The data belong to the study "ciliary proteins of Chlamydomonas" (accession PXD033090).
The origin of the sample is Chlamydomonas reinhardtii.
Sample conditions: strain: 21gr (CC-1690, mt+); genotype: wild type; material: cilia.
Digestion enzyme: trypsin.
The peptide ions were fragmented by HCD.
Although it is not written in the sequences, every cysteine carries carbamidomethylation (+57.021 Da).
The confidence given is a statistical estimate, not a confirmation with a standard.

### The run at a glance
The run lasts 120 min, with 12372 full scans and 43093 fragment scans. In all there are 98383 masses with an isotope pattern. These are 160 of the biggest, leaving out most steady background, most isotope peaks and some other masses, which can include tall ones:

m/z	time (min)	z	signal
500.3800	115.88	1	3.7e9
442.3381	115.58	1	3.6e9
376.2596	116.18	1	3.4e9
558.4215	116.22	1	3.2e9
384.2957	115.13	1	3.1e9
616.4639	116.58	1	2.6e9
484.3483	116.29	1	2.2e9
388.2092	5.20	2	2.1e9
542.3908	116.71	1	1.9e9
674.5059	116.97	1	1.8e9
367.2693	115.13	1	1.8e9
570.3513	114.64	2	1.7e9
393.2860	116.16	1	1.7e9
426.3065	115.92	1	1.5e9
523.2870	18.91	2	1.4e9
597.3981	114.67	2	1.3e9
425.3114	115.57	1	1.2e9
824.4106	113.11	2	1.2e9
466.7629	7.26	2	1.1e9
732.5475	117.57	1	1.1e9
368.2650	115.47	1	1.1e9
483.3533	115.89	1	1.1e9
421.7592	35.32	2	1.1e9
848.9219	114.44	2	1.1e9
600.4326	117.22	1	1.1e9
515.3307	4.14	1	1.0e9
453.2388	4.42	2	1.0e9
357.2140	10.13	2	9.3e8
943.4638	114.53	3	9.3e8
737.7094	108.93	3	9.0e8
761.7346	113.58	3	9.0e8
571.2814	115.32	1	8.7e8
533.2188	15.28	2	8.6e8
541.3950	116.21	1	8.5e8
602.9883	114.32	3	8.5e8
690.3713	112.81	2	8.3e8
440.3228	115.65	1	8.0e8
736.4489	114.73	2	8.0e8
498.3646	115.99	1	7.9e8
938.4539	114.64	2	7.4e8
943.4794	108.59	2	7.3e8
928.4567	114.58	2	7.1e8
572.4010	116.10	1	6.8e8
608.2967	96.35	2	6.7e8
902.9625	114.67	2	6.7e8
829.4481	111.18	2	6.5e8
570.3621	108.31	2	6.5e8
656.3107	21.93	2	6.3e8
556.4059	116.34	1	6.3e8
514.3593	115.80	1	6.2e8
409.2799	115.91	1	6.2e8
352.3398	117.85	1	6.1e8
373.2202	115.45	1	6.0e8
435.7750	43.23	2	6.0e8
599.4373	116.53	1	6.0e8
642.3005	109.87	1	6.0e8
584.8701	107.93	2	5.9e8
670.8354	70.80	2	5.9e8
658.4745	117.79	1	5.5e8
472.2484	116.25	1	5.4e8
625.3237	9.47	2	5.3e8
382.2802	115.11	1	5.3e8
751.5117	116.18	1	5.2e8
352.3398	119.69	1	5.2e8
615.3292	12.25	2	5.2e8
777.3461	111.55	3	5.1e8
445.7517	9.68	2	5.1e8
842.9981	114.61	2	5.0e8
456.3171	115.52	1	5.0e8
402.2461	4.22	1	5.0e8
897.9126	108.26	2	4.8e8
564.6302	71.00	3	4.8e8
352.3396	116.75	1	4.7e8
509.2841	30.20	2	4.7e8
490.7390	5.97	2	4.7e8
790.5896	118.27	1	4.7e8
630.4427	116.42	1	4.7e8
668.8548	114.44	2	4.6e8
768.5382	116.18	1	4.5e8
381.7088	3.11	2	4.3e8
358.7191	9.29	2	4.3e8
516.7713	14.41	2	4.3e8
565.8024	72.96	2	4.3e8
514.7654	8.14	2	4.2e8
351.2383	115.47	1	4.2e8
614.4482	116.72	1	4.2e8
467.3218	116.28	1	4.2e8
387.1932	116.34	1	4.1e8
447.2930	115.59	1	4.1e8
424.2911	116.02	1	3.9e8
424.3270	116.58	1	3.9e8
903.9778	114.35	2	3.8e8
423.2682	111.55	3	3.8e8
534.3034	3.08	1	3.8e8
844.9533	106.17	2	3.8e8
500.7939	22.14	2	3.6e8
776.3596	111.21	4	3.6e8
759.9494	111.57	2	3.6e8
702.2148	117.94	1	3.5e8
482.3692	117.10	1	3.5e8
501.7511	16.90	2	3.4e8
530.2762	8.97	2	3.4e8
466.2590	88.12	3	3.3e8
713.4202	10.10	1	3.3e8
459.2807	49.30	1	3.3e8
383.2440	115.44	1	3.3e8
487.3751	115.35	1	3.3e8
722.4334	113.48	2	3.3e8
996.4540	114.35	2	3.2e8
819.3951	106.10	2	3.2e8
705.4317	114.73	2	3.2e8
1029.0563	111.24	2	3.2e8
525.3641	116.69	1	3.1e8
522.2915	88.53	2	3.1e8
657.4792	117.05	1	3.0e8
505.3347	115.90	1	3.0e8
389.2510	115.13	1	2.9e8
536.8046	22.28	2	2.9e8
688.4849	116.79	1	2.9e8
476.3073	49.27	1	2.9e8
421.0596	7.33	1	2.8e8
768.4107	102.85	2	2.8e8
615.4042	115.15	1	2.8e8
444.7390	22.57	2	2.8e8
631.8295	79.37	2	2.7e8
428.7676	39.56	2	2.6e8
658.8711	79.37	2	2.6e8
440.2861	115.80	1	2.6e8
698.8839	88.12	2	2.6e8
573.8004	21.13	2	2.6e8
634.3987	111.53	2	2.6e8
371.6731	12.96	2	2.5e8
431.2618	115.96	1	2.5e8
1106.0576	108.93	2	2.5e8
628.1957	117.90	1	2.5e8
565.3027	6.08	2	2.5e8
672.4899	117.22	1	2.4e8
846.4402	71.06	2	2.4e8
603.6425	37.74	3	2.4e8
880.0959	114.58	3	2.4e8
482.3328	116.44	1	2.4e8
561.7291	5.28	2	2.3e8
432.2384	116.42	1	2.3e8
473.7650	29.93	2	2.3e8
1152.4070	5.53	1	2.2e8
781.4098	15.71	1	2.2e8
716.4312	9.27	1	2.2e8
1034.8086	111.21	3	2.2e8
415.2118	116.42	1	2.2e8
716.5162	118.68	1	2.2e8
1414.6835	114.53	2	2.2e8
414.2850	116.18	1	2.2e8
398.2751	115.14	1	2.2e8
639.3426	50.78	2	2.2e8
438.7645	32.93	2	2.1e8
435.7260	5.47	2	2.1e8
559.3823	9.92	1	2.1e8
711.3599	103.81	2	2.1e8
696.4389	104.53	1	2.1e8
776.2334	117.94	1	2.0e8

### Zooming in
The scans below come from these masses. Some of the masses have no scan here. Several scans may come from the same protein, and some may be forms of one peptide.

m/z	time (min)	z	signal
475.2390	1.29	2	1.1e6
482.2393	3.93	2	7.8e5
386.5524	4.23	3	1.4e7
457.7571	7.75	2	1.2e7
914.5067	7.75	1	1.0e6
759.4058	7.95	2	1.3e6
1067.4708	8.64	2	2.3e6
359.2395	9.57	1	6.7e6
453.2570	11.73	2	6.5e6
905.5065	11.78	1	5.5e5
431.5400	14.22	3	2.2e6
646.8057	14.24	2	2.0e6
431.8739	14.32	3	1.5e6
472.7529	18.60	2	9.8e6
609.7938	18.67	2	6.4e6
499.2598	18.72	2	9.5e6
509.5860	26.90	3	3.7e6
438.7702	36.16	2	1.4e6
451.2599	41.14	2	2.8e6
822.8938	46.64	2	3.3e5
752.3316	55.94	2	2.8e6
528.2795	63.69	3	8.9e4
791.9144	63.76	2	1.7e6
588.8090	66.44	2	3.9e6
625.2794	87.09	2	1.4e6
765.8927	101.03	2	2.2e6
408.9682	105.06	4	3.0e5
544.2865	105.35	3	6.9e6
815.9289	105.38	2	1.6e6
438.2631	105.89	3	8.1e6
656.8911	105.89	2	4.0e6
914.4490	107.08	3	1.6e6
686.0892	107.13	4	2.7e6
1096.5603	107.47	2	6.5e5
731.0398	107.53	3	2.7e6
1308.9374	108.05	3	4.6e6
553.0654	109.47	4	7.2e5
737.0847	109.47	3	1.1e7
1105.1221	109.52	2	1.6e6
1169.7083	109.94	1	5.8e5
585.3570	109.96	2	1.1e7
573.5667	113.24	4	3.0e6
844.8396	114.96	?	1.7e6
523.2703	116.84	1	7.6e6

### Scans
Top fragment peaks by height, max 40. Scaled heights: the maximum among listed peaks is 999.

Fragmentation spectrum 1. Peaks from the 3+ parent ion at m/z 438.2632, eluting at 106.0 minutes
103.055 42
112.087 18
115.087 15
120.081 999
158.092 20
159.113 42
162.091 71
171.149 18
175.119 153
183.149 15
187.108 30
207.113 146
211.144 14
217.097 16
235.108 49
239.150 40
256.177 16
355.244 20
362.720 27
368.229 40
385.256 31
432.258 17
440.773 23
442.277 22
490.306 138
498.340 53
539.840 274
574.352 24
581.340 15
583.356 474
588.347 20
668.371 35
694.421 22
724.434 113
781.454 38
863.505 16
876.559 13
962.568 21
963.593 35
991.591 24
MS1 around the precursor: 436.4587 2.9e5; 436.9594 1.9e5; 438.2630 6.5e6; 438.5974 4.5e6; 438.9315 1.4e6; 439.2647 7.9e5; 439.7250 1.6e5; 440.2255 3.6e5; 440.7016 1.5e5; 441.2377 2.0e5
Possible sequences:
1. FSVVRPELPLR [99%]
Fragment annotation: Imm-R-NH3 112.087, Imm-F 120.081, y1-NH3 158.092, internal SV-CO 159.113, y1 175.119, internal LP-CO 183.149, internal SV 187.108, a2 207.113, internal LP 211.144, b2-H2O 217.097, b2 235.108, internal VR 256.177, internal VVR 355.244, y6++ 362.720, y3-NH3 368.229, y3 385.256, precursor-H2O+++ 432.258, y7++ 440.773, internal SVVR 442.277, y8++ 490.306, y4 498.340, y9++ 539.840, y10-H2O++ 574.352, y10++ 583.356, y6 724.434, y7-NH3 863.505

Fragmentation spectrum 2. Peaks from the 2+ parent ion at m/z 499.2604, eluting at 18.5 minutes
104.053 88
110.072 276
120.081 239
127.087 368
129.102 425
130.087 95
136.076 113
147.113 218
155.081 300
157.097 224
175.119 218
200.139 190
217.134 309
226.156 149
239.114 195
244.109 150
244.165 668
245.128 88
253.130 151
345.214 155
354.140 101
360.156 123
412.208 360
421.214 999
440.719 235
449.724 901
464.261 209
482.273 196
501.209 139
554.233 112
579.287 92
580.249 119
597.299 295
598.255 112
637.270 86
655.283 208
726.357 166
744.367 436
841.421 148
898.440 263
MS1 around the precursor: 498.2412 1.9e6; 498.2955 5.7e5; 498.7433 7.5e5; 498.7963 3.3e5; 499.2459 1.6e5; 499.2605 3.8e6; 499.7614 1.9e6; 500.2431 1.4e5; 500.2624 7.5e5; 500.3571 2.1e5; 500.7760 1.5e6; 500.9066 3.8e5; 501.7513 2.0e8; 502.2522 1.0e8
Possible sequences:
1. VGPFDHTPK [99%]
Fragment annotation: Imm-H 110.072, Imm-F 120.081, internal GP-CO 127.087, a2 129.102, y1-NH3 130.087, y1 147.113, internal GP 155.081, b2 157.097, internal PF-CO 217.134, a3 226.156, internal HT 239.114, y2 244.165, internal PF 245.128, y3 345.214, internal DHT 354.140, internal PFD 360.156, y7-H2O++ 412.208, y7++ 421.214, y8-H2O++ 440.719, y8++ 449.724, y4-H2O 464.261, y4 482.273, internal FDHT 501.209, y5-H2O 579.287, y5 597.299, y6-H2O 726.357, y6 744.367, y7 841.421, y8 898.440

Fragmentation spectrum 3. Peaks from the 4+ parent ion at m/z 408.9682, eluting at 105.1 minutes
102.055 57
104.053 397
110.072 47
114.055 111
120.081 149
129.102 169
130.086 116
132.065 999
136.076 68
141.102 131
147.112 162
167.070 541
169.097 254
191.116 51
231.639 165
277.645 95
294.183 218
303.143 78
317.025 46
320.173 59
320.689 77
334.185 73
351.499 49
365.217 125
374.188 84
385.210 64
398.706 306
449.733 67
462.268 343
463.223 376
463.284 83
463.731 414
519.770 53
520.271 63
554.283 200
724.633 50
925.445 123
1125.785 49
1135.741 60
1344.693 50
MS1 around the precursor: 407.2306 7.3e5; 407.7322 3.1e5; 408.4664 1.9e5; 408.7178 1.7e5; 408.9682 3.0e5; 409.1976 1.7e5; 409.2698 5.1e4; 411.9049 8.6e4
Possible sequences:
1. YRPHLEELMPAFK as its M+2 isotope [99%]
Fragment annotation: Imm-E 102.055, Imm-M 104.053, Imm-H 110.072, Imm-F 120.081, y1-H2O 129.102, y1-NH3 130.086, Imm-Y 136.076, internal PA-CO 141.102, y1 147.112, internal PA 169.097, y4++ 231.639, b4++ 277.645, y2 294.183, b2-NH3 303.143, b2 320.173, b5++ 334.185, y3 365.217, b6++ 398.706, y4 462.268, b7++ 463.223, b8++ 519.770, b8++ iso1 520.271, b4 554.283, b7 925.445

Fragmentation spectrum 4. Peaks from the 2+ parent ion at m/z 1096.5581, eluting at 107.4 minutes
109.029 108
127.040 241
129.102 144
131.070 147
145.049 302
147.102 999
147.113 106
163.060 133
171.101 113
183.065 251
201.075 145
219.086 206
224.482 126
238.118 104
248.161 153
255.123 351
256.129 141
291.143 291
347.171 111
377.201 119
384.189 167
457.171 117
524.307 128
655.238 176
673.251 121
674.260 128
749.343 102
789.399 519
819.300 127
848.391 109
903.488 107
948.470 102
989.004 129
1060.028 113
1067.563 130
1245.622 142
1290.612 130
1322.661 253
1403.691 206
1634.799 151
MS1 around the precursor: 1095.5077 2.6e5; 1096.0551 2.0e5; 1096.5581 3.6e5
Possible sequences:
1. GASPAVGGHN(deam)VGGLDIPSLDETK [70%]
2. GASPAVGGHNVGGLDIPSLDETK as its M+1 isotope [20%]
A deamidated peptide is hard to tell from a heavier isotope of the unmodified one.
Fragment annotation for the leading candidate: y1-H2O 129.102, y1 147.113, internal ASP-H2O 238.118, y2 248.161, internal ASP 256.129, y3 377.201, b5 384.189, y7 789.399, b11 948.470, y20++ 989.004, b15 1290.612, b16 1403.691, y16-H2O 1634.799

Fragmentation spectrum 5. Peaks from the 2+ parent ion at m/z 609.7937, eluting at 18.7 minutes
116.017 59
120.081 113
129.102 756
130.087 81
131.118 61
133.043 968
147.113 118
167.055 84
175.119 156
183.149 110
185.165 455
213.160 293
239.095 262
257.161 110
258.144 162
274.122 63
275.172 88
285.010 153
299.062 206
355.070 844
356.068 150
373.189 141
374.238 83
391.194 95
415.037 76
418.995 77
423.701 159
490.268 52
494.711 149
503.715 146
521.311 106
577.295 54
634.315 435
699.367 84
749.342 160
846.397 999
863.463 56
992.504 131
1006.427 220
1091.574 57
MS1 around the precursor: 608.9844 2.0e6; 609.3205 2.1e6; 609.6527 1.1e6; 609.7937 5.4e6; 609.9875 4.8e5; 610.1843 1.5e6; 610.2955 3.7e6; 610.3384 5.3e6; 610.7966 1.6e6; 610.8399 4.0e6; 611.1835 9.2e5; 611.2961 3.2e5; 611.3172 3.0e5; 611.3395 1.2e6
Possible sequences:
1. VLCPDGSVSER [99%]
Fragment annotation: Imm-C(cam) 133.043, y1 175.119, a2 185.165, b2 213.160, internal LC 274.122, b3 373.189, y3 391.194, y8++ 423.701, y9-H2O++ 494.711, y9++ 503.715, y5 577.295, y6 634.315, y7 749.342, y8 846.397, y9 1006.427
Probable co-eluting peptide: KVEGDAVFVQK [z=2] - y1 147.113, y2 275.172, y3 374.238, y4 521.311, b7 699.367, y8 863.463, y9 992.504, y10 1091.574

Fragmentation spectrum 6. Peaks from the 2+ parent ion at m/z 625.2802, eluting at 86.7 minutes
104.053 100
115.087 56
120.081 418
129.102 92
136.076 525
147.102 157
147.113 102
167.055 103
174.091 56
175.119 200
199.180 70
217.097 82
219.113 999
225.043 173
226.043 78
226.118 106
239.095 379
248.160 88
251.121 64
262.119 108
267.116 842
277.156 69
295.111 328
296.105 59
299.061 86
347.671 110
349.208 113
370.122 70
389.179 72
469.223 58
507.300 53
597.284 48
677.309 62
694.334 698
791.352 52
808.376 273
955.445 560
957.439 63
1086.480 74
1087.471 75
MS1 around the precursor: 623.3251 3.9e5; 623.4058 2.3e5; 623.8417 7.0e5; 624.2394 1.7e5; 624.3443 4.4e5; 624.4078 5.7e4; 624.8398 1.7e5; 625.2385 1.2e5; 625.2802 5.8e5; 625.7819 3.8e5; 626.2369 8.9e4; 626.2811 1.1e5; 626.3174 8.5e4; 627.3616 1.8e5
Possible sequences:
1. YMFNPQYMR [99%]
Fragment annotation: Imm-M 104.053, Imm-F 120.081, Imm-Y 136.076, y1 175.119, internal PQ 226.118, internal FN 262.119, a2 267.116, b2 295.111, y5++ 347.671, internal PQY 389.179, y3 469.223, y4 597.284, y5-NH3 677.309, y5 694.334, y6-NH3 791.352, y6 808.376, y7 955.445, y8 1086.480

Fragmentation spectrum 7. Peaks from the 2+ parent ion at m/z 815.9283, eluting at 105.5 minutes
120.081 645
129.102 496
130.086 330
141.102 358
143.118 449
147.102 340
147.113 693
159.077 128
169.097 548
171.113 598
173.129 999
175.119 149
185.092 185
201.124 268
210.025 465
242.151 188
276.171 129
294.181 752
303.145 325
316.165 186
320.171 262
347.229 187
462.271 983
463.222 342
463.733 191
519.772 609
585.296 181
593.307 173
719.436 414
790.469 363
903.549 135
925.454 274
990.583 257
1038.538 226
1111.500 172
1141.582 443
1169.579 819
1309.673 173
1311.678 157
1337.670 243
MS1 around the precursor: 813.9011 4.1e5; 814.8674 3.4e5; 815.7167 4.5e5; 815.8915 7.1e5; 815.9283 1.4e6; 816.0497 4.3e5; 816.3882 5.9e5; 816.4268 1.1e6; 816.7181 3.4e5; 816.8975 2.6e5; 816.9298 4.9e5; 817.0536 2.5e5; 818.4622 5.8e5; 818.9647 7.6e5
Possible sequences:
1. YRPHLEELMPAFK [99%]
Fragment annotation: Imm-F 120.081, y1-H2O 129.102, y1-NH3 130.086, internal PA-CO 141.102, y1 147.113, internal PA 169.097, y2-H2O 276.171, y2 294.181, b2-NH3 303.145, internal PAF 316.165, b2 320.171, y4 462.271, b8++ 519.772, b9++ 585.296, y5 593.307, b7 925.454, b8 1038.538, a9 1141.582, b9 1169.579, a11 1309.673, y11 1311.678, b11 1337.670

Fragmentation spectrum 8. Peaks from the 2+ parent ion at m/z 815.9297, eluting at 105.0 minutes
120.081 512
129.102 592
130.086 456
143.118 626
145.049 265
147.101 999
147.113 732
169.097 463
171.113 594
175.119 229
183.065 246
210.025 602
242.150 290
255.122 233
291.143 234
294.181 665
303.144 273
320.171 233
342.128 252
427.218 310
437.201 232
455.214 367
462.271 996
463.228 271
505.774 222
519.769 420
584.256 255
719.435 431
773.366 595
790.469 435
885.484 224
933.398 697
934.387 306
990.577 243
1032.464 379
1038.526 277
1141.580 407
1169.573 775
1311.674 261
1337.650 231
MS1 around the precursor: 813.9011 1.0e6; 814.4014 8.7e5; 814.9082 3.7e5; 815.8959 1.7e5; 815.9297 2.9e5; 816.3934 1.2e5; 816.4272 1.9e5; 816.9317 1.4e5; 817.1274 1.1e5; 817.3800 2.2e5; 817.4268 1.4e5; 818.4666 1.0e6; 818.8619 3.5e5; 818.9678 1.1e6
The same precursor as scan 7. Recurring here: that scan's b8, b8++, b9, b11, y1, y2, y4 and y11.
Possible sequences:
1. YRPHLEELMPAFK [99%]
Fragment annotation: Imm-F 120.081, y1-H2O 129.102, y1-NH3 130.086, y1 147.113, y2 294.181, b2-NH3 303.144, b2 320.171, y4 462.271, b7++ 463.228, b8++ 519.769, b8 1038.526, a9 1141.580, b9 1169.573, y11 1311.674, b11 1337.650

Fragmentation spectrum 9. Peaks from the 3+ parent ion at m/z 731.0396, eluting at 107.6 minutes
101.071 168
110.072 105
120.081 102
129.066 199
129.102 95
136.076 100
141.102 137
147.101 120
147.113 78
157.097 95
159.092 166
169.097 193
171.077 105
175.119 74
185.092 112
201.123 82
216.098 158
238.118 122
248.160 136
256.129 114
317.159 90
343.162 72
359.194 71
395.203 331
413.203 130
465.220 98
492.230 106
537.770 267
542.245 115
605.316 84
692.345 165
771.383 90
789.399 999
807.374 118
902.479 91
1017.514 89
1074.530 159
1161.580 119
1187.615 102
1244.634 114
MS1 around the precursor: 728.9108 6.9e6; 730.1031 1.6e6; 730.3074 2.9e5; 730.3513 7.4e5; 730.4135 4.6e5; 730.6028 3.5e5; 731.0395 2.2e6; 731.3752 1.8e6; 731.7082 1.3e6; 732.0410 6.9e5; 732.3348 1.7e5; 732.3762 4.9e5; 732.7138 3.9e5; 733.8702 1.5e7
Possible sequences:
1. GASPAVGGHNVGGLDIPSLDETK [98%]
Fragment annotation: a2 101.071, Imm-H 110.072, b2 129.066, y1-H2O 129.102, internal PA-CO 141.102, y1 147.113, internal VG 157.097, internal PA 169.097, internal SP 185.092, internal SL 201.123, b3 216.098, internal ASP-H2O 238.118, y2 248.160, internal ASP 256.129, internal GGLD 343.162, y3-H2O 359.194, y7++ 395.203, internal DIPS 413.203, y4 492.230, internal PSLDE 542.245, y5 605.316, y6 692.345, y7-H2O 771.383, y7 789.399, y8 902.479, y9 1017.514, y11 1187.615, y12 1244.634

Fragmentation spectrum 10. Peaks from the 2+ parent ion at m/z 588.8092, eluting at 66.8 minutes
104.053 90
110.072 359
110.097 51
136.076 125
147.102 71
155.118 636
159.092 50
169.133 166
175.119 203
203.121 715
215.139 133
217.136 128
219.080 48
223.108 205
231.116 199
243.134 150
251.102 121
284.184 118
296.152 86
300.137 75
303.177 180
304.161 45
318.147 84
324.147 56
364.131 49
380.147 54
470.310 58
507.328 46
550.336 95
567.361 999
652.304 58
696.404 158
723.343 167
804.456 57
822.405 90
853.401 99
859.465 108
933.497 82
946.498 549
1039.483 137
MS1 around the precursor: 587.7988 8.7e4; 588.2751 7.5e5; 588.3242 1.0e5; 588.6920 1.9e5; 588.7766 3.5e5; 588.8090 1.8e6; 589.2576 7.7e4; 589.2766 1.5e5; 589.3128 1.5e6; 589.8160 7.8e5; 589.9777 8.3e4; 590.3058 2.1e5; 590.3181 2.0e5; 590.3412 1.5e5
Possible sequences:
1. VMSYEPPVVR [99%]
Fragment annotation: Imm-M 104.053, Imm-Y 136.076, y1 175.119, a2 203.121, internal MS 219.080, internal SY-CO 223.108, b2 231.116, internal SY 251.102, y5++ 284.184, b3-H2O 300.137, b3 318.147, internal SYE 380.147, y4 470.310, y5-NH3 550.336, y5 567.361, y6 696.404, y7 859.465, y8 946.498

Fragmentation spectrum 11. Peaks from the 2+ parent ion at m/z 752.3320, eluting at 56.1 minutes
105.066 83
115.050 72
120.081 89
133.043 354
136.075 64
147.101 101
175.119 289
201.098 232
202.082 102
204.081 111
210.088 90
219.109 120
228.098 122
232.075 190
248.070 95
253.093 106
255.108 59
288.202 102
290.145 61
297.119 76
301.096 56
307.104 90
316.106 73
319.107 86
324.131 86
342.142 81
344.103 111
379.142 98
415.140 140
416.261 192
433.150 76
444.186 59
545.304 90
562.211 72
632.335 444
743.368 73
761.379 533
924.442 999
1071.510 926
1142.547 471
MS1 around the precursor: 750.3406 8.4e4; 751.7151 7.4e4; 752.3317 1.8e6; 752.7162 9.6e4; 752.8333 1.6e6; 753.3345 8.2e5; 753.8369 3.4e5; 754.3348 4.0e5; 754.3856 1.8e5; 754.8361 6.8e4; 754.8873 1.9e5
Possible sequences:
1. GGSCAFYESEQLR [99%]
Fragment annotation: b2 115.050, Imm-F 120.081, Imm-C(cam) 133.043, Imm-Y 136.075, y1 175.119, b3 202.082, internal CA-CO 204.081, internal CA 232.075, internal SC 248.070, y2 288.202, internal SCA-H2O 301.096, internal SCA 319.107, b4-H2O 344.103, internal CAF 379.142, b5-H2O 415.140, y3 416.261, b5 433.150, y4 545.304, b6-H2O 562.211, y5 632.335, y6-H2O 743.368, y6 761.379, y7 924.442, y8 1071.510, y9 1142.547

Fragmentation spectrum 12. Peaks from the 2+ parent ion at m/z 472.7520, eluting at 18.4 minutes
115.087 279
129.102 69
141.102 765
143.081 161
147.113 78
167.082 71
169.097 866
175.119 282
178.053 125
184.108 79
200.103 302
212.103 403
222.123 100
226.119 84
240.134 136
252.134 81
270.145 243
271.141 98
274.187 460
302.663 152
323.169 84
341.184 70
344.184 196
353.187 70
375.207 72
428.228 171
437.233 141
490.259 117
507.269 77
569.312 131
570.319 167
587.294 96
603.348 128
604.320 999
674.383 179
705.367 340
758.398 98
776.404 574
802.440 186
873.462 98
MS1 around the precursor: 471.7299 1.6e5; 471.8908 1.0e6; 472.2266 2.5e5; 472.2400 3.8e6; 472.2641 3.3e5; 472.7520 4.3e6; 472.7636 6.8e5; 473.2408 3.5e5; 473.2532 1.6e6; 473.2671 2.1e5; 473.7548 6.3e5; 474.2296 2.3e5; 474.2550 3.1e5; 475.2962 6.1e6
Possible sequences:
1. APATPNAFR [99%]
Fragment annotation: a2 141.102, b2 169.097, y1 175.119, internal PN-CO 184.108, internal PN 212.103, b3-H2O 222.123, b3 240.134, internal PAT-H2O 252.134, internal PAT 270.145, y5++ 302.663, b4-H2O 323.169, b4 341.184, y6-H2O++ 344.184, y6++ 353.187, y8-H2O++ 428.228, y8++ 437.233, y4 507.269, y5-NH3 587.294, y5 604.320, y6 705.367, y7-H2O 758.398, y7 776.404, y8 873.462
Probable co-eluting peptide: AAGAALTDVR [z=2] - b2 143.081, b3 200.103, b4 271.141, y2 274.187, y4 490.259, y5 603.348, y6 674.383, y8 802.440

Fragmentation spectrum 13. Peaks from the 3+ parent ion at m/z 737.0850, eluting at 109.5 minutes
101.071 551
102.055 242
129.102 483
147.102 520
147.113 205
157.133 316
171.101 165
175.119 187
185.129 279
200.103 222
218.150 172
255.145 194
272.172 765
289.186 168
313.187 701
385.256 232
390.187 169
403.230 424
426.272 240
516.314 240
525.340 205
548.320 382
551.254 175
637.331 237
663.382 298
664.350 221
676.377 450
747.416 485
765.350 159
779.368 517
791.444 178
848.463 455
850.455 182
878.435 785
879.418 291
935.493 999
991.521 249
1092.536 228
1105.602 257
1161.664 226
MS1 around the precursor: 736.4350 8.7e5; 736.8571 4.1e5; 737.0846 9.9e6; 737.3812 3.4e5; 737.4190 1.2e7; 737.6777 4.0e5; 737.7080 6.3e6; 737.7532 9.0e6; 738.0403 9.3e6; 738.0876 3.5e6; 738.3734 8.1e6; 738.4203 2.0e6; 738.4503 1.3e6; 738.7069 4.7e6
Possible sequences:
1. LAQLVKPEPGAGLSTAQYLPR [99%]
Fragment annotation: Imm-Q 101.071, Imm-E 102.055, a2 157.133, y1 175.119, b2 185.129, internal AQ 200.103, y2-NH3 255.145, y2 272.172, b3 313.187, y3 385.256, b4 426.272, b5 525.340, y4 548.320, y5 676.377, y6 747.416, y7 848.463, y8 935.493, y10 1105.602, b12 1161.664
Probable co-eluting peptide: LGEHNIDVLEGNEQFINAAK [z=3] - y1 147.113, y2 218.150, y3 289.186, y4 403.230, y5 516.314, b5 551.254, y6 663.382, b7 779.368, y7 791.444, b8 878.435, b9 991.521

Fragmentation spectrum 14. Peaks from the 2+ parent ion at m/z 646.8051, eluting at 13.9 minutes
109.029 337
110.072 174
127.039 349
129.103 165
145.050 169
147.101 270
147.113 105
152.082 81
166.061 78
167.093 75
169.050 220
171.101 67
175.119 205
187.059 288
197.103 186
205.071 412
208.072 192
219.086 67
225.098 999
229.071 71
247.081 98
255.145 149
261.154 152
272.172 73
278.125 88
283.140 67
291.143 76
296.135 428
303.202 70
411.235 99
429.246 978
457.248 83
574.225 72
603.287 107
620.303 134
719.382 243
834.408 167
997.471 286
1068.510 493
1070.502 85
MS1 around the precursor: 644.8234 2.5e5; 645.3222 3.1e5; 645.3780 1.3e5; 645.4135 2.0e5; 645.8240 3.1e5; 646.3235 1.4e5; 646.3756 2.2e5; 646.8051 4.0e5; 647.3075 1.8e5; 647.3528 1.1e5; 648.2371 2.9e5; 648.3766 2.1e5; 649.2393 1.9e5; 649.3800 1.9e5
Possible sequences:
1. SHAYDVYGQPR [99%]
Fragment annotation: Imm-H 110.072, y1 175.119, a2 197.103, b2 225.098, y2-NH3 255.145, y2 272.172, b3-H2O 278.125, internal GQP 283.140, b3 296.135, y4 457.248, b5 574.225, y10++ 603.287, y6 719.382, y7 834.408, y8 997.471, y9 1068.510

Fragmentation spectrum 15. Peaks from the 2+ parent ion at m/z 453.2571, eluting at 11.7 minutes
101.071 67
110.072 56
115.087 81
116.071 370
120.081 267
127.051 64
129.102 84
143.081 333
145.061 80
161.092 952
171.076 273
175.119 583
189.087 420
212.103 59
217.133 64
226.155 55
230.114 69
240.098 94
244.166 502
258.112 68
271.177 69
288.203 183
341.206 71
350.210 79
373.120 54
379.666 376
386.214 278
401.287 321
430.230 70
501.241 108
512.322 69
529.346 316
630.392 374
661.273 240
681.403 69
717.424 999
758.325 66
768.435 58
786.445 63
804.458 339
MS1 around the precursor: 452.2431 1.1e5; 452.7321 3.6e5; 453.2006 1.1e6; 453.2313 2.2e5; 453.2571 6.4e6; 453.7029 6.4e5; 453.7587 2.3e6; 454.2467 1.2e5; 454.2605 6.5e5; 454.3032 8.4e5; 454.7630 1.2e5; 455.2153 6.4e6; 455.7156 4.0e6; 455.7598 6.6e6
Possible sequences:
1. TSSTQLIR [99%]
Fragment annotation: Imm-Q 101.071, a2 161.092, b2-H2O 171.076, y1 175.119, b2 189.087, internal TQ-H2O 212.103, internal TQ 230.114, y2-NH3 271.177, y2 288.203, y6-H2O++ 350.210, y3 401.287, internal STQL 430.230, y4-NH3 512.322, y4 529.346, y5 630.392, y6 717.424, y7-H2O 786.445, y7 804.458

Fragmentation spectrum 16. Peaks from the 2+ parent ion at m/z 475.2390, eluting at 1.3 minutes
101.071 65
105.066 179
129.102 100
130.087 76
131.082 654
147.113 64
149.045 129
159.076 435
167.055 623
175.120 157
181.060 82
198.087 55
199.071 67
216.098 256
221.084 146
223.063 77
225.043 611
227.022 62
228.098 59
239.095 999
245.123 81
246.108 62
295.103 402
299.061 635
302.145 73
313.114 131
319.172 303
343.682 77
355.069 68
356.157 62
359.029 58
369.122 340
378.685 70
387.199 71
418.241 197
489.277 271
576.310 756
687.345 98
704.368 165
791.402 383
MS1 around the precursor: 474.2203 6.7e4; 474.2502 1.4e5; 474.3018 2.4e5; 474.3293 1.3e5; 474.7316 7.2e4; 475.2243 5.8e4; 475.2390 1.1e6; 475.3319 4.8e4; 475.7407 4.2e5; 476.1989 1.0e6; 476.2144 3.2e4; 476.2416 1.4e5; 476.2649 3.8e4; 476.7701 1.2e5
Possible sequences:
1. SASQSAVGSR [99%]
Fragment annotation: Imm-Q 101.071, a2 131.082, b2 159.076, y1 175.120, internal SQ-H2O 198.087, internal SQ 216.098, b3-H2O 228.098, y2-NH3 245.123, b3 246.108, y3-NH3 302.145, y3 319.172, y7-H2O++ 343.682, b4-H2O 356.157, y8-H2O++ 387.199, y4 418.241, y5 489.277, y6 576.310, y7-NH3 687.345, y7 704.368, y8 791.402

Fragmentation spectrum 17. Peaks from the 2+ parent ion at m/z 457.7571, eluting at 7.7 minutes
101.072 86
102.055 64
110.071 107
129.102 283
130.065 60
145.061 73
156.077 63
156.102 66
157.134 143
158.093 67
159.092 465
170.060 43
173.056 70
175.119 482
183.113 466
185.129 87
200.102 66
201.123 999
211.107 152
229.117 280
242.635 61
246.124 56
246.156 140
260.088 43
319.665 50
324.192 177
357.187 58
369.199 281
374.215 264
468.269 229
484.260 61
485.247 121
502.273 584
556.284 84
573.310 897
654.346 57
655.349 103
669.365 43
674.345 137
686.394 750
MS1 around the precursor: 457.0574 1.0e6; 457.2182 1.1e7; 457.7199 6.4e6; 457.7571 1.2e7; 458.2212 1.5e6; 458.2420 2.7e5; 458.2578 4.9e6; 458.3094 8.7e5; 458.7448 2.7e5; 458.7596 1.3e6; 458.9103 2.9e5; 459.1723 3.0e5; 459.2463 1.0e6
Possible sequences:
1. EVLAQQAR [99%]
Fragment annotation: Imm-Q 101.072, a1 102.055, internal LA-CO 157.134, y1-NH3 158.093, y1 175.119, internal LA 185.129, internal AQ 200.102, a2 201.123, b2-H2O 211.107, b2 229.117, y2 246.156, b3-H2O 324.192, y3-NH3 357.187, y3 374.215, y4-H2O 484.260, y4-NH3 485.247, y4 502.273, y5-NH3 556.284, y5 573.310, y6 686.394
Probable co-eluting peptide: DGSWVGHR [z=2] - b2 173.056, b3 260.088, y3 369.199, y4 468.269, y5 654.346

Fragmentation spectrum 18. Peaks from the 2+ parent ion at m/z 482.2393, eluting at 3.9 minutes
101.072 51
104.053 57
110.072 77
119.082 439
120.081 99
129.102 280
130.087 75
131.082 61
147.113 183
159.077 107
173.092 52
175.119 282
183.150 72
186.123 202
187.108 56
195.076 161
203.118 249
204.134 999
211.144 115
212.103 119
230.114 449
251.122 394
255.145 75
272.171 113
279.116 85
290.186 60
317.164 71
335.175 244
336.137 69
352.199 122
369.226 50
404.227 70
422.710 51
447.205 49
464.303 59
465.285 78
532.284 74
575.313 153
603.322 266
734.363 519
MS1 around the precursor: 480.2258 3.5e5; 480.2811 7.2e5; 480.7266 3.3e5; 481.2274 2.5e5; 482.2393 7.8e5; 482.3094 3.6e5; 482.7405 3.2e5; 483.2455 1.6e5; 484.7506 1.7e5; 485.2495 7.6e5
Possible sequences:
1. TQMAQTQR [90%]
Fragment annotation: Imm-Q 101.072, Imm-M 104.053, y1 175.119, b2-H2O 212.103, b2 230.114, y3 404.227, y7-H2O++ 422.710, y4 532.284, y5 603.322, y6 734.363

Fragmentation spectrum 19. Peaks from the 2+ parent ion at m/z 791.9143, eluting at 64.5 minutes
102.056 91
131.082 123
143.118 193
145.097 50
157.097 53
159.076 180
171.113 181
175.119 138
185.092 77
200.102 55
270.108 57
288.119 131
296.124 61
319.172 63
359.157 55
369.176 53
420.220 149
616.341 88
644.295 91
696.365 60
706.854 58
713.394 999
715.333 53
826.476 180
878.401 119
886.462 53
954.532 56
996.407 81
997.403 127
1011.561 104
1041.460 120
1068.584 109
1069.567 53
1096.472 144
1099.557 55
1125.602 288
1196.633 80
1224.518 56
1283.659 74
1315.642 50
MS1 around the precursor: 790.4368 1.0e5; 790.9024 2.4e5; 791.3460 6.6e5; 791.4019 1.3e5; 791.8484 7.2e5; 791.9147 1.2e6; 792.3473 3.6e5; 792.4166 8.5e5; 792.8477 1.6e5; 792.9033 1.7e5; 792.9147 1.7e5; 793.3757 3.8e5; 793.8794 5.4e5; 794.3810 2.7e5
Possible sequences:
1. GLESAGGGQLPPVTSGR [99%]
Fragment annotation: Imm-E 102.056, internal SA-CO 131.082, a2 143.118, internal SA 159.076, b2 171.113, y1 175.119, internal ESA-H2O 270.108, internal ESA 288.119, y3 319.172, b4-H2O 369.176, y4 420.220, y6 616.341, y7-NH3 696.365, y15++ 706.854, y7 713.394, y8 826.476, y9 954.532, y10 1011.561, y11 1068.584, y12 1125.602, y13 1196.633, y14 1283.659

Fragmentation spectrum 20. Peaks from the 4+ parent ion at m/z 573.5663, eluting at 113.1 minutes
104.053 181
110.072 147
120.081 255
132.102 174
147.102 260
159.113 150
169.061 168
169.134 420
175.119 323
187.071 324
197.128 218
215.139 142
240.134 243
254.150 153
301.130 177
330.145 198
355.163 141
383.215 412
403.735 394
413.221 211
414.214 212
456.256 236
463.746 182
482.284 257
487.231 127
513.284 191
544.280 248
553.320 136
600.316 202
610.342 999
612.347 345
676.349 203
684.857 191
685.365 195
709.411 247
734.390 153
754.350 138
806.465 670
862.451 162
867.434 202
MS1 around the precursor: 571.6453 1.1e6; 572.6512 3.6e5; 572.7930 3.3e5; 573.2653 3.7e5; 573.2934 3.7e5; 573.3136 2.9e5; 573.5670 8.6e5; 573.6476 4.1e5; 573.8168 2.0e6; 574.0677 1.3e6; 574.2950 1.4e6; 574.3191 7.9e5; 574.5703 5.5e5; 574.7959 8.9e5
Possible sequences:
1. (pyro)-QFALTPSHLHLGTVPVGAVAHR [90%]
Fragment annotation: Imm-H 110.072, Imm-F 120.081, internal VP-CO 169.134, y1 175.119, internal VP 197.128, internal LT 215.139, internal PVG 254.150, b3 330.145, y3 383.215, y8++ 403.735, y4 482.284, b5 544.280, y5 553.320, y6 610.342, b13-H2O++ 684.857, b13-H2O++ iso1 685.365, y7 709.411, b14-H2O++ 734.390, y8 806.465

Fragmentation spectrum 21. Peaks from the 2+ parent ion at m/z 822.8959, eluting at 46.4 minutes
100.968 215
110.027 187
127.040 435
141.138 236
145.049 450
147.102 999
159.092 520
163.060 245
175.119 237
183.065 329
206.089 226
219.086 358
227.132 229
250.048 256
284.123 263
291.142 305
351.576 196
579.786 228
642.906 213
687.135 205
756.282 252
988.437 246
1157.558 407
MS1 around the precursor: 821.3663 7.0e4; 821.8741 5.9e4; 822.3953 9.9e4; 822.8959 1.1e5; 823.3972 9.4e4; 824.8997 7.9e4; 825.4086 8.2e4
Possible sequences: no reliable match

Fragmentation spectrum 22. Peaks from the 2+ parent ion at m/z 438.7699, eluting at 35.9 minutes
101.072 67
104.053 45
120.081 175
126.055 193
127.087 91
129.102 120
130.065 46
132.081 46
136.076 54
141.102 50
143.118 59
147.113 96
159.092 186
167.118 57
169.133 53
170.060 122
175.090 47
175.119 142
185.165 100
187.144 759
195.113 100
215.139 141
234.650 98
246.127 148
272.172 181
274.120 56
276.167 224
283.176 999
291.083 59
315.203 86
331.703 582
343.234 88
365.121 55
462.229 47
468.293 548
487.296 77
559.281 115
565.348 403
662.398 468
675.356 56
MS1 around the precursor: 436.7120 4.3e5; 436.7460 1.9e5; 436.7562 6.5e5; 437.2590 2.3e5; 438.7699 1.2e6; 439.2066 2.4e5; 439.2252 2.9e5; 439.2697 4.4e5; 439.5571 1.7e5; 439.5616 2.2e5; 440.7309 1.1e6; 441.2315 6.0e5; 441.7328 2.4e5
Possible sequences:
1. TLPPPVPR [99%]
Fragment annotation: internal PP-CO 167.118, y1 175.119, a2 187.144, internal PP 195.113, b2 215.139, y4++ 234.650, y2 272.172, y5++ 283.176, y6++ 331.703, y4 468.293, y5 565.348, y6 662.398

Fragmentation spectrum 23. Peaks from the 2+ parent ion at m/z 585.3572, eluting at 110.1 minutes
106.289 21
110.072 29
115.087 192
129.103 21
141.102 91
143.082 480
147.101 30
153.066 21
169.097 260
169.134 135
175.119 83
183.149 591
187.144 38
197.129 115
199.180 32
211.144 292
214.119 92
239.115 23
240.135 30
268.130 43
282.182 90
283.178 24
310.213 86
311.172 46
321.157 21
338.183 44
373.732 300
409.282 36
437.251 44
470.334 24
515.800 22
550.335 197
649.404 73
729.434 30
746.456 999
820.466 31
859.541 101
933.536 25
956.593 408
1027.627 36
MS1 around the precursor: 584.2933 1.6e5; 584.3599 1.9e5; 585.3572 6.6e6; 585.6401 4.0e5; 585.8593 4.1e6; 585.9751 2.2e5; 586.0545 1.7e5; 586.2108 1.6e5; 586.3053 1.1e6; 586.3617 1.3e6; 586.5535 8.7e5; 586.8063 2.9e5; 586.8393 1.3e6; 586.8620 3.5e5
Possible sequences:
1. AAAPLPVLVYR [99%]
Fragment annotation: a2 115.087, internal AP-CO 141.102, b2 143.082, internal AP 169.097, internal PV-CO 169.134, y1 175.119, internal PL-CO 183.149, internal PV 197.129, internal PL 211.144, b3 214.119, internal AAP 240.135, internal APL 282.182, a4 283.178, internal LPV 310.213, b4 311.172, y2-NH3 321.157, y2 338.183, y6++ 373.732, internal PVLV 409.282, y3 437.251, y4 550.335, y5 649.404, y6-NH3 729.434, y6 746.456, y7 859.541, y8 956.593, y9 1027.627

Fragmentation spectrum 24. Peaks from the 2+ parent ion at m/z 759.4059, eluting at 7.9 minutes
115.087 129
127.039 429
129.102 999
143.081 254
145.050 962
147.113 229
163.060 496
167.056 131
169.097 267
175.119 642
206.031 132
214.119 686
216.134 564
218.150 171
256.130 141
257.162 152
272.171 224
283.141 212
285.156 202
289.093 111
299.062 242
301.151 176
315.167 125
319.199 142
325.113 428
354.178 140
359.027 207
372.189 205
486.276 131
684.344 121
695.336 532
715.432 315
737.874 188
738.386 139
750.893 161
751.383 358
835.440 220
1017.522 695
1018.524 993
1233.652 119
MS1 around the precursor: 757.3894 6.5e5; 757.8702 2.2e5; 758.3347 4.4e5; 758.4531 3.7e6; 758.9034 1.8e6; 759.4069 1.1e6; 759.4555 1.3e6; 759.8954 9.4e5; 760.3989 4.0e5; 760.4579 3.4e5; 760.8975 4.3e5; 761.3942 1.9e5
Possible sequences:
1. AAAASKPEASGGSLTAK as its M+1 isotope [99%]
Fragment annotation: a2 115.087, y1-H2O 129.102, b2 143.081, y1 147.113, b3 214.119, y2 218.150, a4 257.162, b4 285.156, internal AAAS 301.151, internal GGSL 315.167, y3 319.199, b5-H2O 354.178, b5 372.189, y11 1017.522, y11 iso1 1018.524

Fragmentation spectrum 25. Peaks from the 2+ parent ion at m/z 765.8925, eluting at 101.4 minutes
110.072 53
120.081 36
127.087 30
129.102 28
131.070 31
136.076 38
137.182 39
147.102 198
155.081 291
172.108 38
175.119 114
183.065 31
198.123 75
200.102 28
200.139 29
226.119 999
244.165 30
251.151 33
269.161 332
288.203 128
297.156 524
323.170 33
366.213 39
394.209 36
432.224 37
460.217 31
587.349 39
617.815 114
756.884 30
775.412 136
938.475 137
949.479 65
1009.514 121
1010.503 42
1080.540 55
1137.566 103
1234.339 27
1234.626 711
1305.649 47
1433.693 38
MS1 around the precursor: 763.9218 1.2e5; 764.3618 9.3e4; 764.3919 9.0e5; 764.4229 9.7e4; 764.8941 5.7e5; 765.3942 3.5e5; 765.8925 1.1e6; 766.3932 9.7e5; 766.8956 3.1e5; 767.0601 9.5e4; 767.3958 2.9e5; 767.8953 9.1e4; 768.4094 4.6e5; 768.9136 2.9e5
Possible sequences:
1. PGAAPGAAYGMAVELR [99%]
Fragment annotation: a2 127.087, Imm-Y 136.076, b2 155.081, y1 175.119, a3 198.123, internal GAA 200.102, b3 226.119, a4 269.161, y2 288.203, b4 297.156, a5 366.213, b5 394.209, internal PGAAY 460.217, y5 587.349, y12++ 617.815, precursor-H2O++ 756.884, y7 775.412, y8 938.475, y9 1009.514, y10 1080.540, y11 1137.566, y12 1234.626, y13 1305.649

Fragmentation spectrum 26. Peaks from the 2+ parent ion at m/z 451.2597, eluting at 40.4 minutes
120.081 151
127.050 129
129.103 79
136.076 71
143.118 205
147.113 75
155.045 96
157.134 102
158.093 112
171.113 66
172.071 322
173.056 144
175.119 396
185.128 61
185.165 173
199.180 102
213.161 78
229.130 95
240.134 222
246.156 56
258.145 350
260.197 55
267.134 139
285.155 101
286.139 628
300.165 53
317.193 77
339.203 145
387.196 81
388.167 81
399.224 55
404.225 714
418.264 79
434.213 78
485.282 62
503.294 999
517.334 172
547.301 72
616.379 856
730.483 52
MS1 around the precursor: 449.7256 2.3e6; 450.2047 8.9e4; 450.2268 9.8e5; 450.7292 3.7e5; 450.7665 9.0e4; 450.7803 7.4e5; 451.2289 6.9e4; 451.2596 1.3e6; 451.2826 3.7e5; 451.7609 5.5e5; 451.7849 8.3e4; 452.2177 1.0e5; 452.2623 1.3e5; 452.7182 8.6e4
Possible sequences:
1. DGLLVSAAR [99%]
Fragment annotation: internal GL-CO 143.118, b2-H2O 155.045, y1-NH3 158.093, internal GL 171.113, b2 173.056, y1 175.119, internal LV-CO 185.165, internal LV 213.161, y2-NH3 229.130, y2 246.156, a3 258.145, b3 286.139, y3-NH3 300.165, y3 317.193, y4-NH3 387.196, b4 399.224, y4 404.225, y5-H2O 485.282, y5 503.294, y6 616.379

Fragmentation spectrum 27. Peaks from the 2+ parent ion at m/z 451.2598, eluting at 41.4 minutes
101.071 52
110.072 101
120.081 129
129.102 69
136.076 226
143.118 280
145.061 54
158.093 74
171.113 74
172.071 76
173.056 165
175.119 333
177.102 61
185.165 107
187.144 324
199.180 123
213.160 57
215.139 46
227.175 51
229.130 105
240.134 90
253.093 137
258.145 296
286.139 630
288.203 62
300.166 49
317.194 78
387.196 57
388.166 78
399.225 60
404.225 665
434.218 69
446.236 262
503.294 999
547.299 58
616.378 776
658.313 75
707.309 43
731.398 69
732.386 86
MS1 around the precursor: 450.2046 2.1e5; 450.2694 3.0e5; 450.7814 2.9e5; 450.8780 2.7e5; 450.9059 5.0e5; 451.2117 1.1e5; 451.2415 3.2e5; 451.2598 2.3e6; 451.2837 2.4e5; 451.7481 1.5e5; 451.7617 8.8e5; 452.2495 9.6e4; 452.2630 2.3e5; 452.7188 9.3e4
Same precursor as scan 26. The peaks in common include scan 26's b2, b3, b4, y1, y3, y4, y5 and y6.
Possible sequences:
1. DGLLVSAAR [99%]
Fragment annotation: internal GL-CO 143.118, a2 145.061, y1-NH3 158.093, internal GL 171.113, b2 173.056, y1 175.119, internal LV-CO 185.165, internal LL-CO 199.180, internal LV 213.160, internal LL 227.175, y2-NH3 229.130, a3 258.145, b3 286.139, y3-NH3 300.166, y3 317.194, y4-NH3 387.196, b4 399.225, y4 404.225, y5 503.294, y6 616.378

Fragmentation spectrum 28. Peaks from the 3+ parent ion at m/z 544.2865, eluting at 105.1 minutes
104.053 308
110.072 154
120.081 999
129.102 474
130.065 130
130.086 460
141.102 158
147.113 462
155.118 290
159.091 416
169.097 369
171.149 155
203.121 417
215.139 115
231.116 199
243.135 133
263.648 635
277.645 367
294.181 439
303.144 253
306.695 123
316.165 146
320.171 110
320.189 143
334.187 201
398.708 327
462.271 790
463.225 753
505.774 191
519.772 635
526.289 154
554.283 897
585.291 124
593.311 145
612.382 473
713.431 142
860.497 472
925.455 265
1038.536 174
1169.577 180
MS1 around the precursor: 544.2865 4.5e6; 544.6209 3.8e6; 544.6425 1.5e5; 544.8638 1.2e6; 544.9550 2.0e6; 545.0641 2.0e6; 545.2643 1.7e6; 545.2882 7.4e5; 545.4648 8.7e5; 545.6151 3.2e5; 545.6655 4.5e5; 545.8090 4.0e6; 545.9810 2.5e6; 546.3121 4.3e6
The same neutral mass as scan 7, at another charge and at about the same time. Recurring here: that scan's b8, b8++, b9, b9++, y1, y2, y4 and y5.
Possible sequences:
1. YRPHLEELMPAFK [99%]
Fragment annotation: Imm-M 104.053, Imm-H 110.072, Imm-F 120.081, y1-H2O 129.102, y1-NH3 130.086, internal PA-CO 141.102, y1 147.113, internal PA 169.097, internal LE-CO 215.139, internal LE 243.135, b4++ 277.645, y2 294.181, b2-NH3 303.144, internal PAF 316.165, b2 320.171, b5++ 334.187, b6++ 398.708, y4 462.271, b7++ 463.225, b8++ 519.772, a4 526.289, b4 554.283, b9++ 585.291, y5 593.311, b7 925.455, b8 1038.536, b9 1169.577

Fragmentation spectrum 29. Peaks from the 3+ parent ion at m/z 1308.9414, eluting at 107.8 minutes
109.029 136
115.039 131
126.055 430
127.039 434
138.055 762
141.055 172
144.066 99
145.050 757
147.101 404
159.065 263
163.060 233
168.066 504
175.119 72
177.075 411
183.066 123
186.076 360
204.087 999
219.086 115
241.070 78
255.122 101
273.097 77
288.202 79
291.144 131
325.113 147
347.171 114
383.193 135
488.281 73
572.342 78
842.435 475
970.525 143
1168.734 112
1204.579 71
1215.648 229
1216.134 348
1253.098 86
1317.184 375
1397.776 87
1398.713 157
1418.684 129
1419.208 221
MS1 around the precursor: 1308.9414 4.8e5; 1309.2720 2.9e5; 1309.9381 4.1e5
Possible sequences: none found

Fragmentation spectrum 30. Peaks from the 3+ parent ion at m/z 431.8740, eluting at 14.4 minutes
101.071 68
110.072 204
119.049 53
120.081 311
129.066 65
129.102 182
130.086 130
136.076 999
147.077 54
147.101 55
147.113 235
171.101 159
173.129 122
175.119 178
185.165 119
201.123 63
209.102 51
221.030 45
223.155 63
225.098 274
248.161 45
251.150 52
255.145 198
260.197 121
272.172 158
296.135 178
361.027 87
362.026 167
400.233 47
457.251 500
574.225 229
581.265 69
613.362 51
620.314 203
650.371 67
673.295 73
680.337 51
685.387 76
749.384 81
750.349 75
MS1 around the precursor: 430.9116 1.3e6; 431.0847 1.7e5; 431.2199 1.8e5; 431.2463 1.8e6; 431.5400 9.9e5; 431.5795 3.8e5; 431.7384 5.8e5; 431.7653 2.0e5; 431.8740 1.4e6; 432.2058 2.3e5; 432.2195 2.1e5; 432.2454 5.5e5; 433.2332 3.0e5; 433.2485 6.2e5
Possible sequences:
1. SHAYDVYGQPR as its M+1 isotope [99%]
Fragment annotation: Imm-Q 101.071, Imm-H 110.072, Imm-Y 136.076, y1 175.119, internal HA 209.102, b2 225.098, y2-NH3 255.145, y2 272.172, b3 296.135, y3 400.233, y4 457.251, b5 574.225, y5 620.314, b6 673.295

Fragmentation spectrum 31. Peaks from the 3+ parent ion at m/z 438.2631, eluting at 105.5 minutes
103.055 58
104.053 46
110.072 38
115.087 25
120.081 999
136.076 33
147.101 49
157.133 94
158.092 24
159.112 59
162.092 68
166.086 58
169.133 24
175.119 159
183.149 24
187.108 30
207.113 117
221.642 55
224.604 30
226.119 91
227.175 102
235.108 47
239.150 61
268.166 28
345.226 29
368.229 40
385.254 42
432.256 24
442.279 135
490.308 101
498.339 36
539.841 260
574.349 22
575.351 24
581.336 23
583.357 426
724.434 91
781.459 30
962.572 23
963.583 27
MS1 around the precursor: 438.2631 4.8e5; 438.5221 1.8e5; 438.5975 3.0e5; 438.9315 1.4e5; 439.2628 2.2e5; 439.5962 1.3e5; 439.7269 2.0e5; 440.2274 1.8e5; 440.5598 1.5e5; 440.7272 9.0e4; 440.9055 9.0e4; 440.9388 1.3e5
Same precursor as scan 1. Shared peaks include scan 1's b2, y1, y3, y4, y6, y8++, y9++ and y10++.
Possible sequences:
1. FSVVRPELPLR [99%]
Fragment annotation: Imm-F 120.081, y1-NH3 158.092, internal SV-CO 159.112, y1 175.119, internal SV 187.108, a2 207.113, b2 235.108, y3-NH3 368.229, y3 385.254, precursor-H2O+++ 432.256, internal SVVR 442.279, y8++ 490.308, y4 498.339, y9++ 539.841, y10-H2O++ 574.349, y10++ 583.357, y6 724.434, y8-NH3 962.572, y8-NH3 iso1 963.583

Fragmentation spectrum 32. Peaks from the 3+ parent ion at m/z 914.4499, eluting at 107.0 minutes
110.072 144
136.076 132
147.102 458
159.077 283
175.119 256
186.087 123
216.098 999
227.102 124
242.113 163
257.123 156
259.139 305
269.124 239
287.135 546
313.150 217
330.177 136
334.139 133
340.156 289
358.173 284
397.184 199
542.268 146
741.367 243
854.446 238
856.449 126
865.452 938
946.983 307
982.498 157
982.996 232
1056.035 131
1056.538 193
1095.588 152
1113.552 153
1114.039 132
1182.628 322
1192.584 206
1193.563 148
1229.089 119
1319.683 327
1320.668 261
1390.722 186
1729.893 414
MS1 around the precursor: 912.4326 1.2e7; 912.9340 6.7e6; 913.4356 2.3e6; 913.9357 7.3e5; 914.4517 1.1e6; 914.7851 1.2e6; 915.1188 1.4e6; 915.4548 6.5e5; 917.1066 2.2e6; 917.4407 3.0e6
Possible sequences:
1. TGGAAGTDFAYPELAHSQILAQHTER [99%]
Fragment annotation: Imm-H 110.072, Imm-Y 136.076, b2 159.077, y1 175.119, internal GGA 186.087, b3 216.098, internal PE 227.102, internal GGAA 257.123, a4 259.139, b4-H2O 269.124, b4 287.135, a5 330.177, internal DFA 334.139, b5-H2O 340.156, b5 358.173, b6-H2O 397.184, y4 542.268, y6 741.367, y7 854.446, y15-H2O++ 856.449, y15++ 865.452, y16++ 946.983, y17++ 982.498, y17++ iso1 982.996, y18++ 1056.035, y18++ iso1 1056.538, y9 1095.588, y19++ 1113.552, y10 1182.628, y21++ 1192.584, y11 1319.683, y12 1390.722, y15 1729.893

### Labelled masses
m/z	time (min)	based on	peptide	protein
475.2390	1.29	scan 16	SASQSAVGSR	PF6 protein (Q9ATK5)
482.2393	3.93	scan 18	TQMAQTQR	CFAP99
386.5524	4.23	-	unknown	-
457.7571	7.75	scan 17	EVLAQQAR	PF6 protein (Q9ATK5)
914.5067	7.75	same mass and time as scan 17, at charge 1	EVLAQQAR	PF6 protein (Q9ATK5)
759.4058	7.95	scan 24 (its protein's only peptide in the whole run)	AAAASKPEASGGSLTAK as its M+1 isotope	Cilia- and flagella-associated protein 36 (A0A2K3DD80) (rests on one peptide)
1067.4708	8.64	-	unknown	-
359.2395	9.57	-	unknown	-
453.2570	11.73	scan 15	TSSTQLIR	PF6 protein (Q9ATK5)
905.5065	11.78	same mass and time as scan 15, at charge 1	TSSTQLIR	PF6 protein (Q9ATK5)
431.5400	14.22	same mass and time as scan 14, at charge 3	SHAYDVYGQPR	PF6 protein (Q9ATK5)
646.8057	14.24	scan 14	SHAYDVYGQPR	PF6 protein (Q9ATK5)
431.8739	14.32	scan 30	SHAYDVYGQPR as its M+1 isotope	PF6 protein (Q9ATK5)
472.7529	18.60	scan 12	APATPNAFR	PF6 protein (Q9ATK5)
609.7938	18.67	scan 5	VLCPDGSVSER	PF6 protein (Q9ATK5)
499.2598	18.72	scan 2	VGPFDHTPK	PF6 protein (Q9ATK5)
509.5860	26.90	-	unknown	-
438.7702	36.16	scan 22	TLPPPVPR	PF6 protein (Q9ATK5)
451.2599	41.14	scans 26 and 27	DGLLVSAAR	PF6 protein (Q9ATK5)
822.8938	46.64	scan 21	unknown	-
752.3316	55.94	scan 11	GGSCAFYESEQLR	PF6 protein (Q9ATK5)
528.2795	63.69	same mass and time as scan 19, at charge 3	GLESAGGGQLPPVTSGR	PF6 protein (Q9ATK5)
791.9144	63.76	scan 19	GLESAGGGQLPPVTSGR	PF6 protein (Q9ATK5)
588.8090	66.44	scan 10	VMSYEPPVVR	PF6 protein (Q9ATK5)
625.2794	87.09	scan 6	YMFNPQYMR	CFAP99
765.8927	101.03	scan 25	PGAAPGAAYGMAVELR	PF6 protein (Q9ATK5)
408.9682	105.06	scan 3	YRPHLEELMPAFK as its M+2 isotope	PF6 protein (Q9ATK5)
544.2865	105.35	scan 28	YRPHLEELMPAFK	PF6 protein (Q9ATK5)
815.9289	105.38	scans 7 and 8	YRPHLEELMPAFK	PF6 protein (Q9ATK5)
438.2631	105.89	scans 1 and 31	FSVVRPELPLR	PF6 protein (Q9ATK5)
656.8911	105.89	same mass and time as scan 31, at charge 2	FSVVRPELPLR	PF6 protein (Q9ATK5)
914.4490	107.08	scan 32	TGGAAGTDFAYPELAHSQILAQHTER	PF6 protein (Q9ATK5)
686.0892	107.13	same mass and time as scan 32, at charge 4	TGGAAGTDFAYPELAHSQILAQHTER	PF6 protein (Q9ATK5)
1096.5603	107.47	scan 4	GASPAVGGHN(deam)VGGLDIPSLDETK (uncertain)	PF6 protein (Q9ATK5)
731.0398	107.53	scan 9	GASPAVGGHNVGGLDIPSLDETK	PF6 protein (Q9ATK5)
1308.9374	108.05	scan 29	unknown	-
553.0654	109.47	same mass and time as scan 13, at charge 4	LAQLVKPEPGAGLSTAQYLPR	PF6 protein (Q9ATK5)
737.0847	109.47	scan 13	LAQLVKPEPGAGLSTAQYLPR	PF6 protein (Q9ATK5)
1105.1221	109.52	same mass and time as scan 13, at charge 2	LAQLVKPEPGAGLSTAQYLPR	PF6 protein (Q9ATK5)
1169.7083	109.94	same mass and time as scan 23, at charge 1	AAAPLPVLVYR	PF6 protein (Q9ATK5)
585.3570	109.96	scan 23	AAAPLPVLVYR	PF6 protein (Q9ATK5)
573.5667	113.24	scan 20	(pyro)-QFALTPSHLHLGTVPVGAVAHR	PF6 protein (Q9ATK5)
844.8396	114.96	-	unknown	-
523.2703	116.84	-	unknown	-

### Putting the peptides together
- Scans 1, 2, 3, 4, 5, 7, 8, 9, 10, 11, 12, 13, 14, 15, 16, 17, 19, 20, 22, 23, 25, 26, 27, 28, 30, 31 and 32: 20 peptides of PF6 protein (CHLRE_10g434400v5, Q9ATK5). These scans cover residues 1128-1136, 1141-1149, 1155-1165, 1460-1472, 1666-1681, 1723-1735, 1737-1778, 1796-1803, 1896-1904, 2002-2027, 2036-2054, 2082-2089, 2097-2118, 2132-2142, 2216-2232, 2234-2243 and 2254-2276 of its 2301 residues.
- Scans 6 and 18: 2 peptides of Cilia- and flagella-associated protein 99 (CFAP99, A8IUG5). These scans cover residues 159-167 and 748-755 of its 795 residues.